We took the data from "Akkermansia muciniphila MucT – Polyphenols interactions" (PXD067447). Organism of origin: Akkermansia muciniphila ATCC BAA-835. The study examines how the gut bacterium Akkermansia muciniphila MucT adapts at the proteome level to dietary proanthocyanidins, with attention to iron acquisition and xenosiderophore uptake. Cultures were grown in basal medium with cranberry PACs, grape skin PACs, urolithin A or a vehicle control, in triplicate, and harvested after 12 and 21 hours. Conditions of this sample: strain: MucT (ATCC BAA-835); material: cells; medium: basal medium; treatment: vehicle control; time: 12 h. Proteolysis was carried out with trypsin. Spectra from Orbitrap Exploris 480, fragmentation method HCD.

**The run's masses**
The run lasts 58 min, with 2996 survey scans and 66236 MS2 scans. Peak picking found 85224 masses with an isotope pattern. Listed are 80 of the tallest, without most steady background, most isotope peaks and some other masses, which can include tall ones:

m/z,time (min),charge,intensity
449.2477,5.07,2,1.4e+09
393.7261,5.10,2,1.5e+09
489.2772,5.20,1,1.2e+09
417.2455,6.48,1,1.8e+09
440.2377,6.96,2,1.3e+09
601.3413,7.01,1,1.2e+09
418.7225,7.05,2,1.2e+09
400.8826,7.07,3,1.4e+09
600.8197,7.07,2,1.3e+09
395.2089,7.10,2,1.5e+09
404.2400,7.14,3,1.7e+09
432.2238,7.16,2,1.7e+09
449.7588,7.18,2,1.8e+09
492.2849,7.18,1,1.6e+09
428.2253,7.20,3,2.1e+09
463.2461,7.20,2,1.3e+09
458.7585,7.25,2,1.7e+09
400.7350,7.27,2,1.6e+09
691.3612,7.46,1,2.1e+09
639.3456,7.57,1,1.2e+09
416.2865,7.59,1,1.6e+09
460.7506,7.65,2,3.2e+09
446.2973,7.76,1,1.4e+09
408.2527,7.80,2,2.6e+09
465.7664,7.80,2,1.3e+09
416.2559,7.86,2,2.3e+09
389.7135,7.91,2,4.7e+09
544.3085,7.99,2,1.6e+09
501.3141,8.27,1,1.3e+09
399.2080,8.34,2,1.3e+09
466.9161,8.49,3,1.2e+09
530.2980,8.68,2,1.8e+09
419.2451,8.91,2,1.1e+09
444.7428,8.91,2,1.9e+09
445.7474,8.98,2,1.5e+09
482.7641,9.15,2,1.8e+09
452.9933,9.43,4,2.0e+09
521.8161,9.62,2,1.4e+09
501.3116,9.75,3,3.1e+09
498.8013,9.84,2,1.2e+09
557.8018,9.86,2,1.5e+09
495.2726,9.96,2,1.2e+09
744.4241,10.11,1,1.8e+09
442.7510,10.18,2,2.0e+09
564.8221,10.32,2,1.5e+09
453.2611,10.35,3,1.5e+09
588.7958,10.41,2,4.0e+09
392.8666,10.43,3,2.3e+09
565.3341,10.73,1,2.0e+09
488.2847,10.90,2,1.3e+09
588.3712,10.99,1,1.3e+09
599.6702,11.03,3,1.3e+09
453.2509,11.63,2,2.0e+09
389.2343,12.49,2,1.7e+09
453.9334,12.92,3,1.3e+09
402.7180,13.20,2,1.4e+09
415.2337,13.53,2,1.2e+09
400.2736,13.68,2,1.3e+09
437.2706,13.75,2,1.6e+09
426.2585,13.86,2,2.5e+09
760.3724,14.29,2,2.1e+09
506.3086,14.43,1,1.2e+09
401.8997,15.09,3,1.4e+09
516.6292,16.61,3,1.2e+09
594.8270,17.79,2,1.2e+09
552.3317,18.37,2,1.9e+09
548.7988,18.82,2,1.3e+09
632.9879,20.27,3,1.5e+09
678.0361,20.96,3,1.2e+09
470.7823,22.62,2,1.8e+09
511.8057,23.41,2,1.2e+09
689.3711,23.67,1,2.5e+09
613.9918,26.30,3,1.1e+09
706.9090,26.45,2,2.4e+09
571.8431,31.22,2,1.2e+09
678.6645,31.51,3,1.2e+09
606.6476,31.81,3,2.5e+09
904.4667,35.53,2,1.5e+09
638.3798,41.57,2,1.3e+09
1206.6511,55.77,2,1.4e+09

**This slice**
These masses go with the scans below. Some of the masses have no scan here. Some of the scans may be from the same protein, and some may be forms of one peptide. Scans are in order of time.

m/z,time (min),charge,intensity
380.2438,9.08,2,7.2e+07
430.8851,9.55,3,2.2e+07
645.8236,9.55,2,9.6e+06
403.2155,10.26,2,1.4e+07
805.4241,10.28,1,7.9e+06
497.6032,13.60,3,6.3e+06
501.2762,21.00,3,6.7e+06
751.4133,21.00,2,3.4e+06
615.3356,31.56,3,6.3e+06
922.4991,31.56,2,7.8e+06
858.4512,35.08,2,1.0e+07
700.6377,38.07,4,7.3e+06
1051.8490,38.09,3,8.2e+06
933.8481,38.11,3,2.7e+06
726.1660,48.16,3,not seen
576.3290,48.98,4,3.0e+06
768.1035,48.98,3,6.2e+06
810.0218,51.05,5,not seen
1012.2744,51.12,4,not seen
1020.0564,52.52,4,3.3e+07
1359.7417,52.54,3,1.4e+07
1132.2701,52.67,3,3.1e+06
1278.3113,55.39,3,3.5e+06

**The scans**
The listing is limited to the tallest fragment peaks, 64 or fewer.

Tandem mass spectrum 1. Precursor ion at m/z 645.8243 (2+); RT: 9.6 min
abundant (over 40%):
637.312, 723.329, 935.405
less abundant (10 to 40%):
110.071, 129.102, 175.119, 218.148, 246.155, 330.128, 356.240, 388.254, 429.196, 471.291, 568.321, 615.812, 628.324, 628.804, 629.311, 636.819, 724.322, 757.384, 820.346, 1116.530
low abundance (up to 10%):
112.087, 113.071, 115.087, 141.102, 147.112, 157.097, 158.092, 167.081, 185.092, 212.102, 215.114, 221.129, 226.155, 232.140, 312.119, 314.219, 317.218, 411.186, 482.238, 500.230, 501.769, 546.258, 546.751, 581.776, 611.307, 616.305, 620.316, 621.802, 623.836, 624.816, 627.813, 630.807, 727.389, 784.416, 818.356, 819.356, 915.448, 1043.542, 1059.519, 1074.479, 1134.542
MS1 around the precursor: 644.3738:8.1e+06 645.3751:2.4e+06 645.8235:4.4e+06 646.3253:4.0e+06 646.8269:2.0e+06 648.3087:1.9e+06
Explained peaks: p-NH3++ (637.31); y9 (935.41); y7 (723.33); b5 (568.32); b3 (356.24); y1 (175.12); p-H2O++ (636.82); y8-H2O (820.35); b11 (1116.53); b8 (915.45); imm R-NH3 (112.09); y1-NH3 (158.09); b7 (784.42); y10++ (546.26); y6 (620.32); y11++ (581.78); y2-NH3 (215.11); y10-NH3 (1074.48); y2 (232.14); b10 (1059.52)
Candidate: KARPDCIMGSGR
Confidence in the match: 99%
Protein: Malate dehydrogenase (Oxaloacetate-decarboxylating) (NADP(+)) (Amuc_2106, B2UPN7)

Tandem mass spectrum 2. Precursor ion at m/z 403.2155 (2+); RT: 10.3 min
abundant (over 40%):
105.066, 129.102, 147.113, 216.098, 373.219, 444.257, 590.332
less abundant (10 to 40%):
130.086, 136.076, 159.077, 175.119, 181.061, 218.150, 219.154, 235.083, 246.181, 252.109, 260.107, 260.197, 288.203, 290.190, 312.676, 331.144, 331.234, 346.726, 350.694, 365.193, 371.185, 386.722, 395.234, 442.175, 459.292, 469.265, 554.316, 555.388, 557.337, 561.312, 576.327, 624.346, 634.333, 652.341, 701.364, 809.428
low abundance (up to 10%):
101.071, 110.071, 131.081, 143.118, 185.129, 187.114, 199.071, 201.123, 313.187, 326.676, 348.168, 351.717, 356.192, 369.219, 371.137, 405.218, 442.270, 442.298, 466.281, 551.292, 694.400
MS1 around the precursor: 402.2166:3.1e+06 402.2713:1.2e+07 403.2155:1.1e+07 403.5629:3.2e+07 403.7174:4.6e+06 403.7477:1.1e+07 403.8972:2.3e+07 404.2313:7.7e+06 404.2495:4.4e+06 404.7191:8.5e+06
Explained peaks: y5 (590.33); y1 (147.11); y1-H2O (129.10); b2 (216.10); y6-NH3 (701.36); internal-MQA (331.14); y1-NH3 (130.09); y3 (331.23); y2 (260.20); y4 (459.29); y4-NH3 (442.27); imm Q (101.07); internal-QAL (313.19); b2-NH3 (199.07)
Candidate: SQMQALK
Confidence in the match: 99%
Protein: Polysaccharide deacetylase (Amuc_1616, B2ULZ2)
Likely also present: TGLKDHLAPTR (3+), giving b2 (159.08); y1 (175.12); y3 (373.22); y4 (444.26); y5 (557.34); b6 (652.34); y6 (694.40); y7 (809.43)

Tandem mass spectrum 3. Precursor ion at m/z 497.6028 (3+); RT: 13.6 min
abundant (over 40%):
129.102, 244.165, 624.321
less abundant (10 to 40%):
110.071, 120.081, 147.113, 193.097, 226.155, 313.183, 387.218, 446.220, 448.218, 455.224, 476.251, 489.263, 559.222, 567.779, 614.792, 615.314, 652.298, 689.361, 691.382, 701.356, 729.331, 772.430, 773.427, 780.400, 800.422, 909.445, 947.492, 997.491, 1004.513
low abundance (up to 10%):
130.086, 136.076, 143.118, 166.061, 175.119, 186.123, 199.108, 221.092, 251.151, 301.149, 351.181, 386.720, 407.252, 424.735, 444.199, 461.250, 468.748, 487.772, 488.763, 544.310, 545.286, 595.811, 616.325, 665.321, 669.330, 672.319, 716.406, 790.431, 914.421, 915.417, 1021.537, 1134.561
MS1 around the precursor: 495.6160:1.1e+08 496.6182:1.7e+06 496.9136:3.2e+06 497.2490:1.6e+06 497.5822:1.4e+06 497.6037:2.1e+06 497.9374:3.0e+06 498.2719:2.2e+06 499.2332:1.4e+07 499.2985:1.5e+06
Explained peaks: y2 (244.17); y1-H2O (129.10); b10++ (624.32); y7-NH3 (773.43); b6 (800.42); y1 (147.11); internal-FGKD (448.22); b10-H2O++ (615.31); y11++ (689.36); y2-H2O (226.16); imm F (120.08); y7-NH3++ (387.22); b5 (701.36); b7 (947.49); y7-H2O (772.43); imm H (110.07); b8 (1004.51); y6 (691.38); y1-NH3 (130.09); y8++ (461.25); internal-GKD (301.15); internal-GK (186.12); y7-H2O++ (386.72); imm Y (136.08); y5 (544.31); b5++ (351.18); b3 (407.25); b2 (251.15)
Candidate: IHRYMVFGKDPK
Confidence in the match: 99%
Protein: Polysaccharide deacetylase (Amuc_1616, B2ULZ2)
Likely also present: KEAFVGGAGIDHCGK (3+), giving b4 (476.25); y6 (672.32); y7 (729.33); y10 (914.42)

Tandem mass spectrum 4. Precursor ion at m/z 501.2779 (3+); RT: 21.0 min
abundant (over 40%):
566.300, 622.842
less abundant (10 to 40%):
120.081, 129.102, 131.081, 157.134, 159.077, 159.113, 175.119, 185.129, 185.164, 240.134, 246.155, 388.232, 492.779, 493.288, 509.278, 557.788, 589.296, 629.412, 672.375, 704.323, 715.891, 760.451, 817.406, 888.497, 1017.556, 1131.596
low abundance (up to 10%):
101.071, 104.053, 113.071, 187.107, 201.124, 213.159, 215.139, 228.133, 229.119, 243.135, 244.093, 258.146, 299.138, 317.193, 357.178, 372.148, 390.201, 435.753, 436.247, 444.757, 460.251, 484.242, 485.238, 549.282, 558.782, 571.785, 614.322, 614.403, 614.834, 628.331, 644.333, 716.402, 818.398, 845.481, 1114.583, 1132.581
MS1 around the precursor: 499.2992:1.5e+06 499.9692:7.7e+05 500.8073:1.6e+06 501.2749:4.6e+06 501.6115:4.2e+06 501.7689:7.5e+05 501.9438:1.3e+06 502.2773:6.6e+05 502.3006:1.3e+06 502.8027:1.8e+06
Explained peaks: y10++ (566.30); y11++ (622.84); y7 (760.45); y1 (175.12); b3-H2O (240.13); y6 (629.41); y4 (388.23); y12++ (672.38); internal-VI-CO (185.16); b2 (159.08); y8 (888.50); a2 (131.08); y9++ (509.28); internal-SV-CO (159.11); y13++ (715.89); y10-NH3++ (557.79); y10 (1131.60); y2 (246.16); y9 (1017.56); internal-IN (228.13); y8-NH3++ (436.25); y3 (317.19); internal-SV (187.11); y8++ (444.76); internal-VI (213.16); internal-NE (244.09); b6 (614.32); b3 (258.15); imm M (104.05); internal-INE (357.18); imm Q (101.07); internal-INEQ (485.24); b10-NH3++ (549.28); b10 (1114.58)
Candidate: ASVINEQMKIAAAR
Confidence in the match: 99%
Protein: Malate dehydrogenase (Oxaloacetate-decarboxylating) (NADP(+)) (Amuc_2106, B2UPN7)
Likely also present: LAIDEVDAR (2+), giving b2 (185.13); y4 (460.25); y5 (589.30); y6 (704.32); y7 (817.41)

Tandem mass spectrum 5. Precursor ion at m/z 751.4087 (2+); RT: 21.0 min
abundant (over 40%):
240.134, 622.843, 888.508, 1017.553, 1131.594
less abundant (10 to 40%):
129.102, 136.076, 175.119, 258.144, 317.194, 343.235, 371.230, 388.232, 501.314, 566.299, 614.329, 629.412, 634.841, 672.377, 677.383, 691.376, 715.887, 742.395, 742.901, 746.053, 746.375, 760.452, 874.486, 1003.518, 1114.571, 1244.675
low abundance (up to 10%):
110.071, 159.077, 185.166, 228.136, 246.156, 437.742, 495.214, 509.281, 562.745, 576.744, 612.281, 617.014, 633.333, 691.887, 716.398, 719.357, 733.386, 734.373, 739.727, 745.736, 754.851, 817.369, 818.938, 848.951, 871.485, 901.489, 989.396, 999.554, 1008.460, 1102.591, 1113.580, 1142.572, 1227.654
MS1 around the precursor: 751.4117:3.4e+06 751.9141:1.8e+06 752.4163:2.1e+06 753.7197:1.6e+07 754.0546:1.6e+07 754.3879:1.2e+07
The same neutral mass as scan 4, at another charge and at about the same time. Recurring here: that scan's y8, y9, y9++, y10, y10++, y11++, y12++ and y13++.
Explained peaks: y10 (1131.59); b3-H2O (240.13); y11++ (622.84); y9 (1017.55); y8 (888.51); y7 (760.45); y10++ (566.30); y4 (388.23); p-NH3++ (742.90); y11 (1244.68); y12++ (672.38); b3 (258.14); y6 (629.41); y5 (501.31); y1 (175.12); a4 (343.24); y11-NH3++ (614.33); y13++ (715.89); y3 (317.19); b4 (371.23); b2 (159.08); y11-NH3 (1227.65); y9++ (509.28); y2 (246.16); y10-H2O (1113.58); internal-IN (228.14); y8-NH3 (871.49)
Candidate: ASVINEQMKIAAAR
Confidence in the match: 90%
Protein: Malate dehydrogenase (Oxaloacetate-decarboxylating) (NADP(+)) (Amuc_2106, B2UPN7)

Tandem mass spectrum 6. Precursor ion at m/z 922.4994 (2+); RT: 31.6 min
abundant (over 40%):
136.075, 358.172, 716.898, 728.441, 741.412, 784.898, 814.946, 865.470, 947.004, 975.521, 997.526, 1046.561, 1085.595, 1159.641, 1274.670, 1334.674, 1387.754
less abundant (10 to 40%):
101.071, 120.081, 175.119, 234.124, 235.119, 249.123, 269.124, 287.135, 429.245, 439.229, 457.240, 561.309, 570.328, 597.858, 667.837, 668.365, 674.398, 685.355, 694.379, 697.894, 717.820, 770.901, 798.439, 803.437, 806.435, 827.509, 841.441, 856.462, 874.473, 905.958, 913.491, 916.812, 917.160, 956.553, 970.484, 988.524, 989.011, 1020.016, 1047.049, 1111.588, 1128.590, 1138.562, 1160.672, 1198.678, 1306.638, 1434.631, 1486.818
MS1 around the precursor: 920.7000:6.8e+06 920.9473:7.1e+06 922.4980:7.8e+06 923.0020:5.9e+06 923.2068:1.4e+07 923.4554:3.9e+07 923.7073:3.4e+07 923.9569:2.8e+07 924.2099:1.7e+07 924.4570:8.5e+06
Explained peaks: y13 (1387.75); y12 (1274.67); y10 (1046.56); b4 (358.17); y9 (975.52); y11 (1159.64); b5 (457.24); y8 (874.47); y5 (561.31); b3 (287.14); y14 (1486.82); y7 (803.44); p-H2O++ (913.49); y6 (674.40); b3-H2O (269.12); imm Q (101.07); b5-H2O (439.23); b7 (685.36); y8-H2O (856.46); a5 (429.25); b8 (798.44); y13++ (694.38); b6 (570.33)
Candidate: GTQAVLDLATAEIGNSRK
Confidence in the match: 99%
Protein: Polysaccharide deacetylase (Amuc_1616, B2ULZ2)

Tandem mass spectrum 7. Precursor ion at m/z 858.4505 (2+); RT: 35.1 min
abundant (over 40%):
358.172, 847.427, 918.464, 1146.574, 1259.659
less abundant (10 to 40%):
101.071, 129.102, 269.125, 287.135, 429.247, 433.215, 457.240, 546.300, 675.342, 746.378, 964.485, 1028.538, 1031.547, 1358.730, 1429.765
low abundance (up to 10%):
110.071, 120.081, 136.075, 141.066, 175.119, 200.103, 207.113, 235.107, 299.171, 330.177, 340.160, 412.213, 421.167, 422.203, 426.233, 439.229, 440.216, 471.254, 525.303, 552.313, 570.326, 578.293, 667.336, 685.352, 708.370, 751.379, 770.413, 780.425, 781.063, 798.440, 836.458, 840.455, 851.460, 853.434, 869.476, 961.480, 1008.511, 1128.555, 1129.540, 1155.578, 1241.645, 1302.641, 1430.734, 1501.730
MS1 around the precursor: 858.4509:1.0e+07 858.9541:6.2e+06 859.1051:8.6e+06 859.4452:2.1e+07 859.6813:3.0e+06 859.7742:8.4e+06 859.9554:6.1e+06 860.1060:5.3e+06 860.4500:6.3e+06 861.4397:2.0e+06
Relative to scan 6, this peptide measures about 128.10 Da lighter. Shared peaks include that scan's b3, b4, b5, b6, b7 and b8. Moved by the same mass: scan 6's y5 to 433.22 (y4 here), y6 to 546.30 (y5 here), y7 to 675.34 (y6 here), y8 to 746.38 (y7 here), y9 to 847.43 (y8 here).
Explained peaks: y12 (1259.66); y11 (1146.57); y9 (918.46); y8 (847.43); b4 (358.17); y10 (1031.55); y13 (1358.73); y7 (746.38); b5 (457.24); y4 (433.22); y6 (675.34); b3 (287.14); y5 (546.30); b3-H2O (269.13); imm Q (101.07); y14 (1429.77); a5 (429.25); b5-H2O (439.23); y1 (175.12); b6-H2O (552.31); b2-H2O (141.07); b6 (570.33); b7-H2O (667.34); b7 (685.35); y12-H2O (1241.65); internal-QA (200.10); b8 (798.44); internal-QAV (299.17); b4-H2O (340.16); y11-H2O (1128.56); b8-H2O (780.43); y15-H2O++ (770.41); a4 (330.18); b9 (869.48); b5-NH3 (440.22); y11-NH3 (1129.54); b9-H2O (851.46)
Candidate: GTQAVLDLATAEIGNSR
Confidence in the match: 99%
Protein: Polysaccharide deacetylase (Amuc_1616, B2ULZ2)
Likely also present: AYADVKGNAAIAQFFGDKYGDVVR (3+), giving b2 (235.11); y6 (708.37); y7 (836.46); b10 (961.48); y9 (1008.51); y10 (1155.58); y11 (1302.64)

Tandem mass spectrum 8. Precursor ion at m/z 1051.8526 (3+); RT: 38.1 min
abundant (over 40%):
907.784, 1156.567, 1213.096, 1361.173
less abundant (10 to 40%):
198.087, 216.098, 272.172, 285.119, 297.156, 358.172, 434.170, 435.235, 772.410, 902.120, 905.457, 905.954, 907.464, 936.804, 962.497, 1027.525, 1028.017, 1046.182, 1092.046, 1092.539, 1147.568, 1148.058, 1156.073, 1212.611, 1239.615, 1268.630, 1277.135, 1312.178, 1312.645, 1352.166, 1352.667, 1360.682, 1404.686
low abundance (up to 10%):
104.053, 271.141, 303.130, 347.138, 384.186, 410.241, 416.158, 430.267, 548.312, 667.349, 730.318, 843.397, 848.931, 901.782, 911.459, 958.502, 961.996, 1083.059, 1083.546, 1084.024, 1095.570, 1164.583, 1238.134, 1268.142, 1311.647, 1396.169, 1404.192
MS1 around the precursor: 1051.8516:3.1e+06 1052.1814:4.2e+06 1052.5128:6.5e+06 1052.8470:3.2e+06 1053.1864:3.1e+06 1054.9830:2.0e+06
Explained peaks: y21++ M+1 (1156.57); y25++ (1360.68); internal-PAQ (297.16); y20++ M+1 (1092.54); b3-H2O (198.09); y21++ (1156.07); y25-NH3++ M+1 (1352.67); y19++ M+1 (1028.02); y2 (272.17); y21-NH3++ (1147.57); y18++ M+1 (962.50); b5 (434.17); y22++ (1212.61); y17++ M+1 (905.95); y11 (1239.62); p-NH3+++ (1046.18); y6 (772.41); y20++ (1092.05); y3 (435.24); y25-NH3++ (1352.17); b3 (216.10); y17++ (905.46); y19++ (1027.53); y8 (958.50); y18++ (962.00); y26++ (1404.19); b5-H2O (416.16); y10-H2O (1164.58); imm M (104.05); y4 (548.31); internal-PAQI (410.24); internal-SPAQ (384.19); y9 (1095.57); y23-NH3++ (1268.14); b8 (730.32); b4 (347.14); b9 (843.40)
Candidate: GSAMSPAQIQEMLNNGATLGSHSVSHLYPR
Confidence in the match: 90%
Protein: Polysaccharide deacetylase (Amuc_1616, B2ULZ2)

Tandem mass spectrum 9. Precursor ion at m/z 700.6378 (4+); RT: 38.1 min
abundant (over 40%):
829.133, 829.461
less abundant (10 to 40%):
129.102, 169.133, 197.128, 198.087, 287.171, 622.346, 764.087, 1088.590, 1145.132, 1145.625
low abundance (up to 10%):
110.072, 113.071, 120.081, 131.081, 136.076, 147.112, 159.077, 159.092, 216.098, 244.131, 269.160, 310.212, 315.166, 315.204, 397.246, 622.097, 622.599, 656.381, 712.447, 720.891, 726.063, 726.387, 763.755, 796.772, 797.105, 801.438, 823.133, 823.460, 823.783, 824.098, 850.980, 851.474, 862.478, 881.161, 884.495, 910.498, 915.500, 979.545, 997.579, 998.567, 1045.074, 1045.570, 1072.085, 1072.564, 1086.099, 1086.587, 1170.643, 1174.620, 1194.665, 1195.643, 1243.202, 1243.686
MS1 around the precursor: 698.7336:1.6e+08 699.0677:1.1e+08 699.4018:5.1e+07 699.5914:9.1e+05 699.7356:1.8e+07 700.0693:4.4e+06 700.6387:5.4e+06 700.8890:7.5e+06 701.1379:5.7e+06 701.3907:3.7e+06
Explained peaks: y21+++ M+1 (829.46); y21+++ (829.13); a4 (287.17); y1-H2O (129.10); y19++ M+1 (1145.63); b3-H2O (198.09); y19+++ M+1 (764.09); y18++ (1088.59); y19++ (1145.13); y19+++ (763.76); b2 (159.08); a2 (131.08); b3 (216.10); b4 (315.17); y11++ (656.38); y3 (315.20); y20+++ M+1 (797.11); y16++ (979.55); y9 (997.58); y17++ M+1 (1045.57); y15++ (915.50); y8 (884.50); internal-PVI (310.21); y18+++ (726.06); imm F (120.08); y6 (712.45); y21++ (1243.20); y23+++ (881.16); y17++ (1045.07); y20+++ (796.77); y1 (147.11); y20++ (1194.67); y14++ (850.98); internal-SGV (244.13); y12++ (720.89); imm W (159.09); internal-PVIS (397.25)
Candidate: ASGVPVISMKEFLEWKLGDRQLPAK
Confidence in the match: 99%
Protein: Polysaccharide deacetylase (Amuc_1616, B2ULZ2)

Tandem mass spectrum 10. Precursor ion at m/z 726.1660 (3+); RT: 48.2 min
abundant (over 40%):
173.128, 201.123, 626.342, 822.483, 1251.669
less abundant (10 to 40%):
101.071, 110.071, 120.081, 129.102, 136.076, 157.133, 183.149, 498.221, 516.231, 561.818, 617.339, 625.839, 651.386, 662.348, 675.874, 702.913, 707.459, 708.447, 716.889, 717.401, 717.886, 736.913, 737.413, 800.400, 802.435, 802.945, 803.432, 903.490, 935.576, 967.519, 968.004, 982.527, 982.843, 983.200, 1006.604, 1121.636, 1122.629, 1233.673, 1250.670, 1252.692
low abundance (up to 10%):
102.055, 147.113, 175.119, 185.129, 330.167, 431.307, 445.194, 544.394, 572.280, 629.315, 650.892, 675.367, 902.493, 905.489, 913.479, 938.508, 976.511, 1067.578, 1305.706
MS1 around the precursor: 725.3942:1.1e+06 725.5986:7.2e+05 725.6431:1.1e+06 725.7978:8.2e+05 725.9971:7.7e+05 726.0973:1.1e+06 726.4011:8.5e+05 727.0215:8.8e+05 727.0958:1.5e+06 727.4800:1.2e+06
Explained peaks: no ion series assigned
Candidate: no reliable match

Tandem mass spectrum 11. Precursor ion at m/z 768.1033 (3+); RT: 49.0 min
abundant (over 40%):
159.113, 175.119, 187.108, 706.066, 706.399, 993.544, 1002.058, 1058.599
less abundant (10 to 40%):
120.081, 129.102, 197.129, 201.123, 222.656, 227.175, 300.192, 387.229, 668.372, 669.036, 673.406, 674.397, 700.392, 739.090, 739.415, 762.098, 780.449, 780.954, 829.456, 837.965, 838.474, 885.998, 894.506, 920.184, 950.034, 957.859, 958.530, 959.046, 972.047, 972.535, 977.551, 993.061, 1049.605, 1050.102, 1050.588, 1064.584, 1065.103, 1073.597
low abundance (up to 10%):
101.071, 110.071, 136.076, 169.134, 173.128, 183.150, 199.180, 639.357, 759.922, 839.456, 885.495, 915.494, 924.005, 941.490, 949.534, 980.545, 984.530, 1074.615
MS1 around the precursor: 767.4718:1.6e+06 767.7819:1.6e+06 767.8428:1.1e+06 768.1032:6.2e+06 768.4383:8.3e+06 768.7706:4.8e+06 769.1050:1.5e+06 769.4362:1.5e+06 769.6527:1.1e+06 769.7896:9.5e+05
Explained peaks: y18+++ M+1 (706.40); a2 (159.11); b2 (187.11); y18+++ (706.07); y17++ (1002.06); y1 (175.12); y18++ (1058.60); y17-NH3++ (993.54); y16++ (958.53); y15++ (894.51); y11++ (673.41); y18-NH3++ (1050.10); y14++ M+1 (838.47); imm F (120.08); y5 (674.40); p-H2O+++ (762.10); b3 (300.19); y13++ M+1 (780.95); y16-NH3++ (950.03); y14++ (837.97); y17+++ (668.37); y13++ (780.45); y14-NH3++ (829.46); y15-NH3++ (886.00); y17-H2O++ (993.06); b19++ (1064.58); y18-H2O++ (1049.61); y3++ (222.66); internal-LS (201.12); y9-NH3 (1073.60); b4 (387.23); y19+++ (739.09); y8 (977.55); y15-H2O++ (885.50); y16-H2O++ (949.53); imm Q (101.07); internal-LS-CO (173.13)
Candidate: SVLSQLDVDRVLGFVTEIRR
Confidence in the match: 99%
Protein: CvpA family protein (Amuc_1898, B2UNJ6)

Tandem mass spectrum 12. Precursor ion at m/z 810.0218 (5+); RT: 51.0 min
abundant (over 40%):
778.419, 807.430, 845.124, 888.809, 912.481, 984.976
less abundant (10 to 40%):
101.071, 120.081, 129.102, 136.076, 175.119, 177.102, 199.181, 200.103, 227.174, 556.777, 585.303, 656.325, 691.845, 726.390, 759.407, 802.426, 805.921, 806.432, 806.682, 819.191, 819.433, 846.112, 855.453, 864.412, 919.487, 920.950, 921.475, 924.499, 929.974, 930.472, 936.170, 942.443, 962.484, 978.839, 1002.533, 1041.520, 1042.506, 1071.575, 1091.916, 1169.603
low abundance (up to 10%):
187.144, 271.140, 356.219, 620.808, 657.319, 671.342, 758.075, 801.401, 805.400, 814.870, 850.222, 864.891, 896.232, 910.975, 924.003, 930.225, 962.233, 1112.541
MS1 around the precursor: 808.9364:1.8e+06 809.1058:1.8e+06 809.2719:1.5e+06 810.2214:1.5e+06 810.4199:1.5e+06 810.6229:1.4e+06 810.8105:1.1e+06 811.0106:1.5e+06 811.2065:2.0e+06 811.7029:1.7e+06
Explained peaks: y21+++ (807.43); y22+++ (845.12); y24+++ (912.48); y23+++ (888.81); y20+++ (778.42); b9 (1041.52); y25+++ (936.17); a2 (199.18); b8 (942.44); y26+++ (978.84); internal-AQ (200.10); b2 (227.17); p-H2O^5 (806.43); y27+++ (1002.53); imm Q (101.07); y1 (175.12); y18+++ (726.39); y19+++ (759.41); imm Y (136.08); internal-AQA (271.14); b3 (356.22); b10 (1112.54); b5 (671.34)
Candidate: IIEWECPAVAQAAMISGVAQSPIRDMEAYTLELRKR
Confidence in the match: 90%
Protein: Malate dehydrogenase (Oxaloacetate-decarboxylating) (NADP(+)) (Amuc_2106, B2UPN7)

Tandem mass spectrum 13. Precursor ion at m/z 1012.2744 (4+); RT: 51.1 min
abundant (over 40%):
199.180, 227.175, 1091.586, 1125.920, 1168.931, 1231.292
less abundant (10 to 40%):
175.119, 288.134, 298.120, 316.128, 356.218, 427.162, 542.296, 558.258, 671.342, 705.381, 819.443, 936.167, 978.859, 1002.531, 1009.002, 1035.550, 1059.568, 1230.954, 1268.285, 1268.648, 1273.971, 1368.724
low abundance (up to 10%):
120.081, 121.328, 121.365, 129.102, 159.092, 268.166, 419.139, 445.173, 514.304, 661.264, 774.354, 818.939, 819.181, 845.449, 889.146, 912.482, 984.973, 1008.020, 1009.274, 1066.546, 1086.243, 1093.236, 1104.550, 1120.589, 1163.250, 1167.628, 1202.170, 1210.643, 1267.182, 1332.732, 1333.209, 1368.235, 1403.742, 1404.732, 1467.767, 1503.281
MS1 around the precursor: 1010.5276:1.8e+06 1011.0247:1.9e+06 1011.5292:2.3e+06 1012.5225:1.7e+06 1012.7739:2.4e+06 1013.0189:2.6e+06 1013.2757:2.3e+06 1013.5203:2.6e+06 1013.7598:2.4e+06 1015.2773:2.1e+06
The same neutral mass as scan 12, in a different charge state and at about the same time. Recurring here: that scan's b2, b3, b5, y1, y24+++, y25+++, y26+++ and y27+++.
Explained peaks: y30+++ (1091.59); y33+++ M+1 (1231.29); y31+++ (1125.92); a2 (199.18); y32+++ (1168.93); b2 (227.18); y27+++ (1002.53); b3 (356.22); y34+++ (1273.97); y33+++ (1230.95); y28+++ (1035.55); internal-EW (316.13); internal-EW-H2O (298.12); y26+++ (978.86); y1 (175.12); y11++ (705.38); b4 (542.30); b5 (671.34); internal-EW-CO (288.13); internal-IEWE (558.26); internal-EWE-H2O (427.16); y25+++ (936.17); internal-EWE (445.17); imm W (159.09); y22++ (1267.18); internal-PAV (268.17); y24+++ (912.48); y21++ (1210.64); y27++ (1503.28); internal-WEC (419.14); y25++ (1403.74); b6 (774.35); y26++ (1467.77); a4 (514.30); y24++ (1368.24); p-NH3++++ (1008.02)
Candidate: IIEWECPAVAQAAMISGVAQSPIRDMEAYTLELRKR
Confidence in the match: 90%
Protein: Malate dehydrogenase (Oxaloacetate-decarboxylating) (NADP(+)) (Amuc_2106, B2UPN7)

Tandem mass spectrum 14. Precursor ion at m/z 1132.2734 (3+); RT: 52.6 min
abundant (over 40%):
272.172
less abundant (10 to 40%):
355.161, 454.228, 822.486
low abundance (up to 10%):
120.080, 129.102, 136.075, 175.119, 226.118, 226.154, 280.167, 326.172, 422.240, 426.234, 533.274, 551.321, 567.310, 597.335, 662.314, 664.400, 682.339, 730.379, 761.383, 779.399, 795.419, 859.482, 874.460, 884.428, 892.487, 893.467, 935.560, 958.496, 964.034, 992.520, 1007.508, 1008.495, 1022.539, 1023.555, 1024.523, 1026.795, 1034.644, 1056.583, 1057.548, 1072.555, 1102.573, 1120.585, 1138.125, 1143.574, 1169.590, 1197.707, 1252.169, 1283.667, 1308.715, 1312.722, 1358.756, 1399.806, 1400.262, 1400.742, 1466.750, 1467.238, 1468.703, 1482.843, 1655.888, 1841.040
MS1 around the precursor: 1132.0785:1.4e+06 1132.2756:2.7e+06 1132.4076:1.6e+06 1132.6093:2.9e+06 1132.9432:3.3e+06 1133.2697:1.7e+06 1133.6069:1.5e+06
Explained peaks: y2 (272.17); y7 (822.49); internal-VPQE (454.23); internal-PQE (355.16); b6-H2O (662.31); internal-PKPID (551.32); b7-H2O (761.38); internal-PQ (226.12); y5 (597.34); internal-PQEVID (682.34); y8 (935.56); y17++ (964.03); b14 (1468.70); y20++ (1056.58); y11 (1312.72); y21++ (1138.13); imm Y (136.08); y23++ (1252.17); b9 (1007.51); b8-H2O (874.46); y1 (175.12); b10 (1120.59); y24++ (1308.72); internal-PVPQ (422.24); b3 (326.17); b5-H2O (533.27); b11 (1283.67); internal-PK (226.15); b7 (779.40); y9 (1034.64); y10 (1197.71); b8 (892.49); b10-H2O (1102.57); y13 (1482.84); imm F (120.08)
Candidate: EPVPQEVIDLYGGAPLSFGIDYVIPKPIDPR
Confidence in the match: 99%
Protein: Malate dehydrogenase (Oxaloacetate-decarboxylating) (NADP(+)) (Amuc_2106, B2UPN7)

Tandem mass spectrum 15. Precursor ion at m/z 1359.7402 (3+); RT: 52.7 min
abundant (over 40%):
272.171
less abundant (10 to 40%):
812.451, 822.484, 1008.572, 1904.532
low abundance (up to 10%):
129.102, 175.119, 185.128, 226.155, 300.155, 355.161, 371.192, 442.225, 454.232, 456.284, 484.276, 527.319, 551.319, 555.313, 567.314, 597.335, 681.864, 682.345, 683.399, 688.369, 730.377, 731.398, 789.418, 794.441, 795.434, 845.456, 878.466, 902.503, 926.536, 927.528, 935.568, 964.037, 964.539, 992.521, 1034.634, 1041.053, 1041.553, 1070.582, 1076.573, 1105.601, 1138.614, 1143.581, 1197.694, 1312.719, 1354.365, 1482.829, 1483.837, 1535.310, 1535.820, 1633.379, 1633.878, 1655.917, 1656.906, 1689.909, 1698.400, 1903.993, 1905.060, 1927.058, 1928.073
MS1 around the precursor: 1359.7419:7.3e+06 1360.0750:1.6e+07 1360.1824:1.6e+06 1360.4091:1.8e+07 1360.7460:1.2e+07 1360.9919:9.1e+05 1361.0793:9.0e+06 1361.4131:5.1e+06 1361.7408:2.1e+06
Relative to scan 14, the neutral mass is about 682.40 Da heavier. Recurring here: that scan's y5, y7, y8, y9, y10, y11, y13 and y17++. Moved by the same mass: scan 14's b3 to 1008.57 (b10 here), b9 to 1689.91 (b16 here).
Explained peaks: y2 (272.17); y7 (822.48); b10 (1008.57); b8 (812.45); y5 (597.34); internal-PQEVID (682.35); b6 (555.31); b4 (371.19); b5 (484.28); y17++ M+1 (964.54); y8 (935.57); internal-PKPID (551.32); y28++ M+1 (1535.82); y17++ (964.04); y1 (175.12); internal-PQE (355.16); b8-H2O (794.44); internal-VPQE (454.23); b13++ (681.86); b14++ (731.40); y17 M+1 (1928.07); a5 (456.28); y10 (1197.69); b16++ (845.46); internal-PK (226.16); y11 (1312.72); b16 (1689.91); y13 M+1 (1483.84); b2 (185.13); y17 (1927.06); y9 (1034.63); y13 (1482.83); internal-LAD (300.16); internal-PQEVI (567.31); a6 (527.32); y30++ (1633.38); y28++ (1535.31)
Candidate: ALADLAKEPVPQEVIDLYGGAPLSFGIDYVIPKPIDPR
Confidence in the match: 99%
Protein: Malate dehydrogenase (Oxaloacetate-decarboxylating) (NADP(+)) (Amuc_2106, B2UPN7)

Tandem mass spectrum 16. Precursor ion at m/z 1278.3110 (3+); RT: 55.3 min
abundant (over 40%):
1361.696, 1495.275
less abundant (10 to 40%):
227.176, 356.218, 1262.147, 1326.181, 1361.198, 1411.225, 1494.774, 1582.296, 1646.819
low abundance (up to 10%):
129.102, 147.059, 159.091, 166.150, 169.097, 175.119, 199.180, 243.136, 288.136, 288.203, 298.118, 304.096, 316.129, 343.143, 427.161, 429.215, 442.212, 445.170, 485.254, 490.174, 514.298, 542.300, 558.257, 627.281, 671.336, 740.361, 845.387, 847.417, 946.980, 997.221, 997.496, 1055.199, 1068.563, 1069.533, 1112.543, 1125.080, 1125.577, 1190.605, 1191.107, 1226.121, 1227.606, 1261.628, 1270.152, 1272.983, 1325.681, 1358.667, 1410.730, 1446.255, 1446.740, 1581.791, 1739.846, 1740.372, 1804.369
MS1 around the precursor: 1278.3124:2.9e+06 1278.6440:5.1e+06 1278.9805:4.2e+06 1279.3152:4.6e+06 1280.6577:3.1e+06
Against scan 13, this peptide measures about 213.16 Da lighter. Shared peaks include that scan's b2, b3, b4, b5 and y1. Shifted by that mass, divided by the ion's charge: that scan's y26++ to 1361.20 (y25++ here).
Explained peaks: y28++ M+1 (1495.28); y25++ M+1 (1361.70); y28++ (1494.77); y25++ (1361.20); b3 (356.22); y24++ M+1 (1326.18); y26++ M+1 (1411.23); b2 (227.18); a2 (199.18); y29++ (1581.79); b5 (671.34); y23++ (1261.63); y24++ (1325.68); y9 (1125.58); y21++ M+1 (1191.11); internal-IEWE (558.26); internal-EWE (445.17); b4 (542.30); y22++ (1226.12); b6 (845.39); internal-WEC[Propionamide] (490.17); y2 (288.20); y26++ (1410.73); internal-IEW (429.22); y21++ (1190.61); internal-C[Propionamide]PA (343.14); imm W (159.09); y1 (175.12); y16++ (946.98); b9 (1112.54); internal-C[Propionamide]PAV (442.21); y20++ (1125.08); y27++ (1446.26); internal-EWE-H2O (427.16); y14++ (847.42)
Candidate: IIEWEC[Propionamide]PAVAQAAMISGVAQSPIRDMEAYTLELR
Confidence in the match: 90%
Protein: Malate dehydrogenase (Oxaloacetate-decarboxylating) (NADP(+)) (Amuc_2106, B2UPN7)

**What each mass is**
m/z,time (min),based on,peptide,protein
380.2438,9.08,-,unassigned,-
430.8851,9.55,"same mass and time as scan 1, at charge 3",KARPDCIMGSGR,Malate dehydrogenase (Oxaloacetate-decarboxylating) (NADP(+)) (B2UPN7)
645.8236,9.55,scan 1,KARPDCIMGSGR,Malate dehydrogenase (Oxaloacetate-decarboxylating) (NADP(+)) (B2UPN7)
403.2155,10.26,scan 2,SQMQALK,Polysaccharide deacetylase (B2ULZ2)
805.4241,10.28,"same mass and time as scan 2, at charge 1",SQMQALK,Polysaccharide deacetylase (B2ULZ2)
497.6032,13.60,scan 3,IHRYMVFGKDPK,Polysaccharide deacetylase (B2ULZ2)
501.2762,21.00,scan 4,ASVINEQMKIAAAR,Malate dehydrogenase (Oxaloacetate-decarboxylating) (NADP(+)) (B2UPN7)
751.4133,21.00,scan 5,ASVINEQMKIAAAR,Malate dehydrogenase (Oxaloacetate-decarboxylating) (NADP(+)) (B2UPN7)
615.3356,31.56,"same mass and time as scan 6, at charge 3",GTQAVLDLATAEIGNSRK,Polysaccharide deacetylase (B2ULZ2)
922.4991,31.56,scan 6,GTQAVLDLATAEIGNSRK,Polysaccharide deacetylase (B2ULZ2)
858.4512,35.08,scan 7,GTQAVLDLATAEIGNSR,Polysaccharide deacetylase (B2ULZ2)
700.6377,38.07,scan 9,ASGVPVISMKEFLEWKLGDRQLPAK,Polysaccharide deacetylase (B2ULZ2)
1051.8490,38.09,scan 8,GSAMSPAQIQEMLNNGATLGSHSVSHLYPR,Polysaccharide deacetylase (B2ULZ2)
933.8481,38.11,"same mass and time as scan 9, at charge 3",ASGVPVISMKEFLEWKLGDRQLPAK,Polysaccharide deacetylase (B2ULZ2)
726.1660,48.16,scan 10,unassigned,-
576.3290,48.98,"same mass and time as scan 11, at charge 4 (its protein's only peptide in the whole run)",SVLSQLDVDRVLGFVTEIRR,CvpA family protein (B2UNJ6) (rests on one peptide)
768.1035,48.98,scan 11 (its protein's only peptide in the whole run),SVLSQLDVDRVLGFVTEIRR,CvpA family protein (B2UNJ6) (rests on one peptide)
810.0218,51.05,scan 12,IIEWECPAVAQAAMISGVAQSPIRDMEAYTLELRKR,Malate dehydrogenase (Oxaloacetate-decarboxylating) (NADP(+)) (B2UPN7)
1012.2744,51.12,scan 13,IIEWECPAVAQAAMISGVAQSPIRDMEAYTLELRKR,Malate dehydrogenase (Oxaloacetate-decarboxylating) (NADP(+)) (B2UPN7)
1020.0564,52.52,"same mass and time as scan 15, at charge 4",ALADLAKEPVPQEVIDLYGGAPLSFGIDYVIPKPIDPR,Malate dehydrogenase (Oxaloacetate-decarboxylating) (NADP(+)) (B2UPN7)
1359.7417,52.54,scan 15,ALADLAKEPVPQEVIDLYGGAPLSFGIDYVIPKPIDPR,Malate dehydrogenase (Oxaloacetate-decarboxylating) (NADP(+)) (B2UPN7)
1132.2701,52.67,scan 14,EPVPQEVIDLYGGAPLSFGIDYVIPKPIDPR,Malate dehydrogenase (Oxaloacetate-decarboxylating) (NADP(+)) (B2UPN7)
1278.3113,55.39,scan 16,IIEWEC[Propionamide]PAVAQAAMISGVAQSPIRDMEAYTLELR,Malate dehydrogenase (Oxaloacetate-decarboxylating) (NADP(+)) (B2UPN7)

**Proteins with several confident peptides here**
- Scans 1, 4, 5, 12, 13, 14, 15 and 16: 6 peptides of Malate dehydrogenase (Oxaloacetate-decarboxylating) (NADP(+)) (Amuc_2106, B2UPN7). These scans cover residues 297-308 and 333-420 of its 436 residues.
- Scans 2, 3, 6, 7, 8 and 9: 6 peptides of Polysaccharide deacetylase (Amuc_1616, B2ULZ2). These scans cover residues 156-187, 228-257, 266-283 and 337-348 of its 488 residues.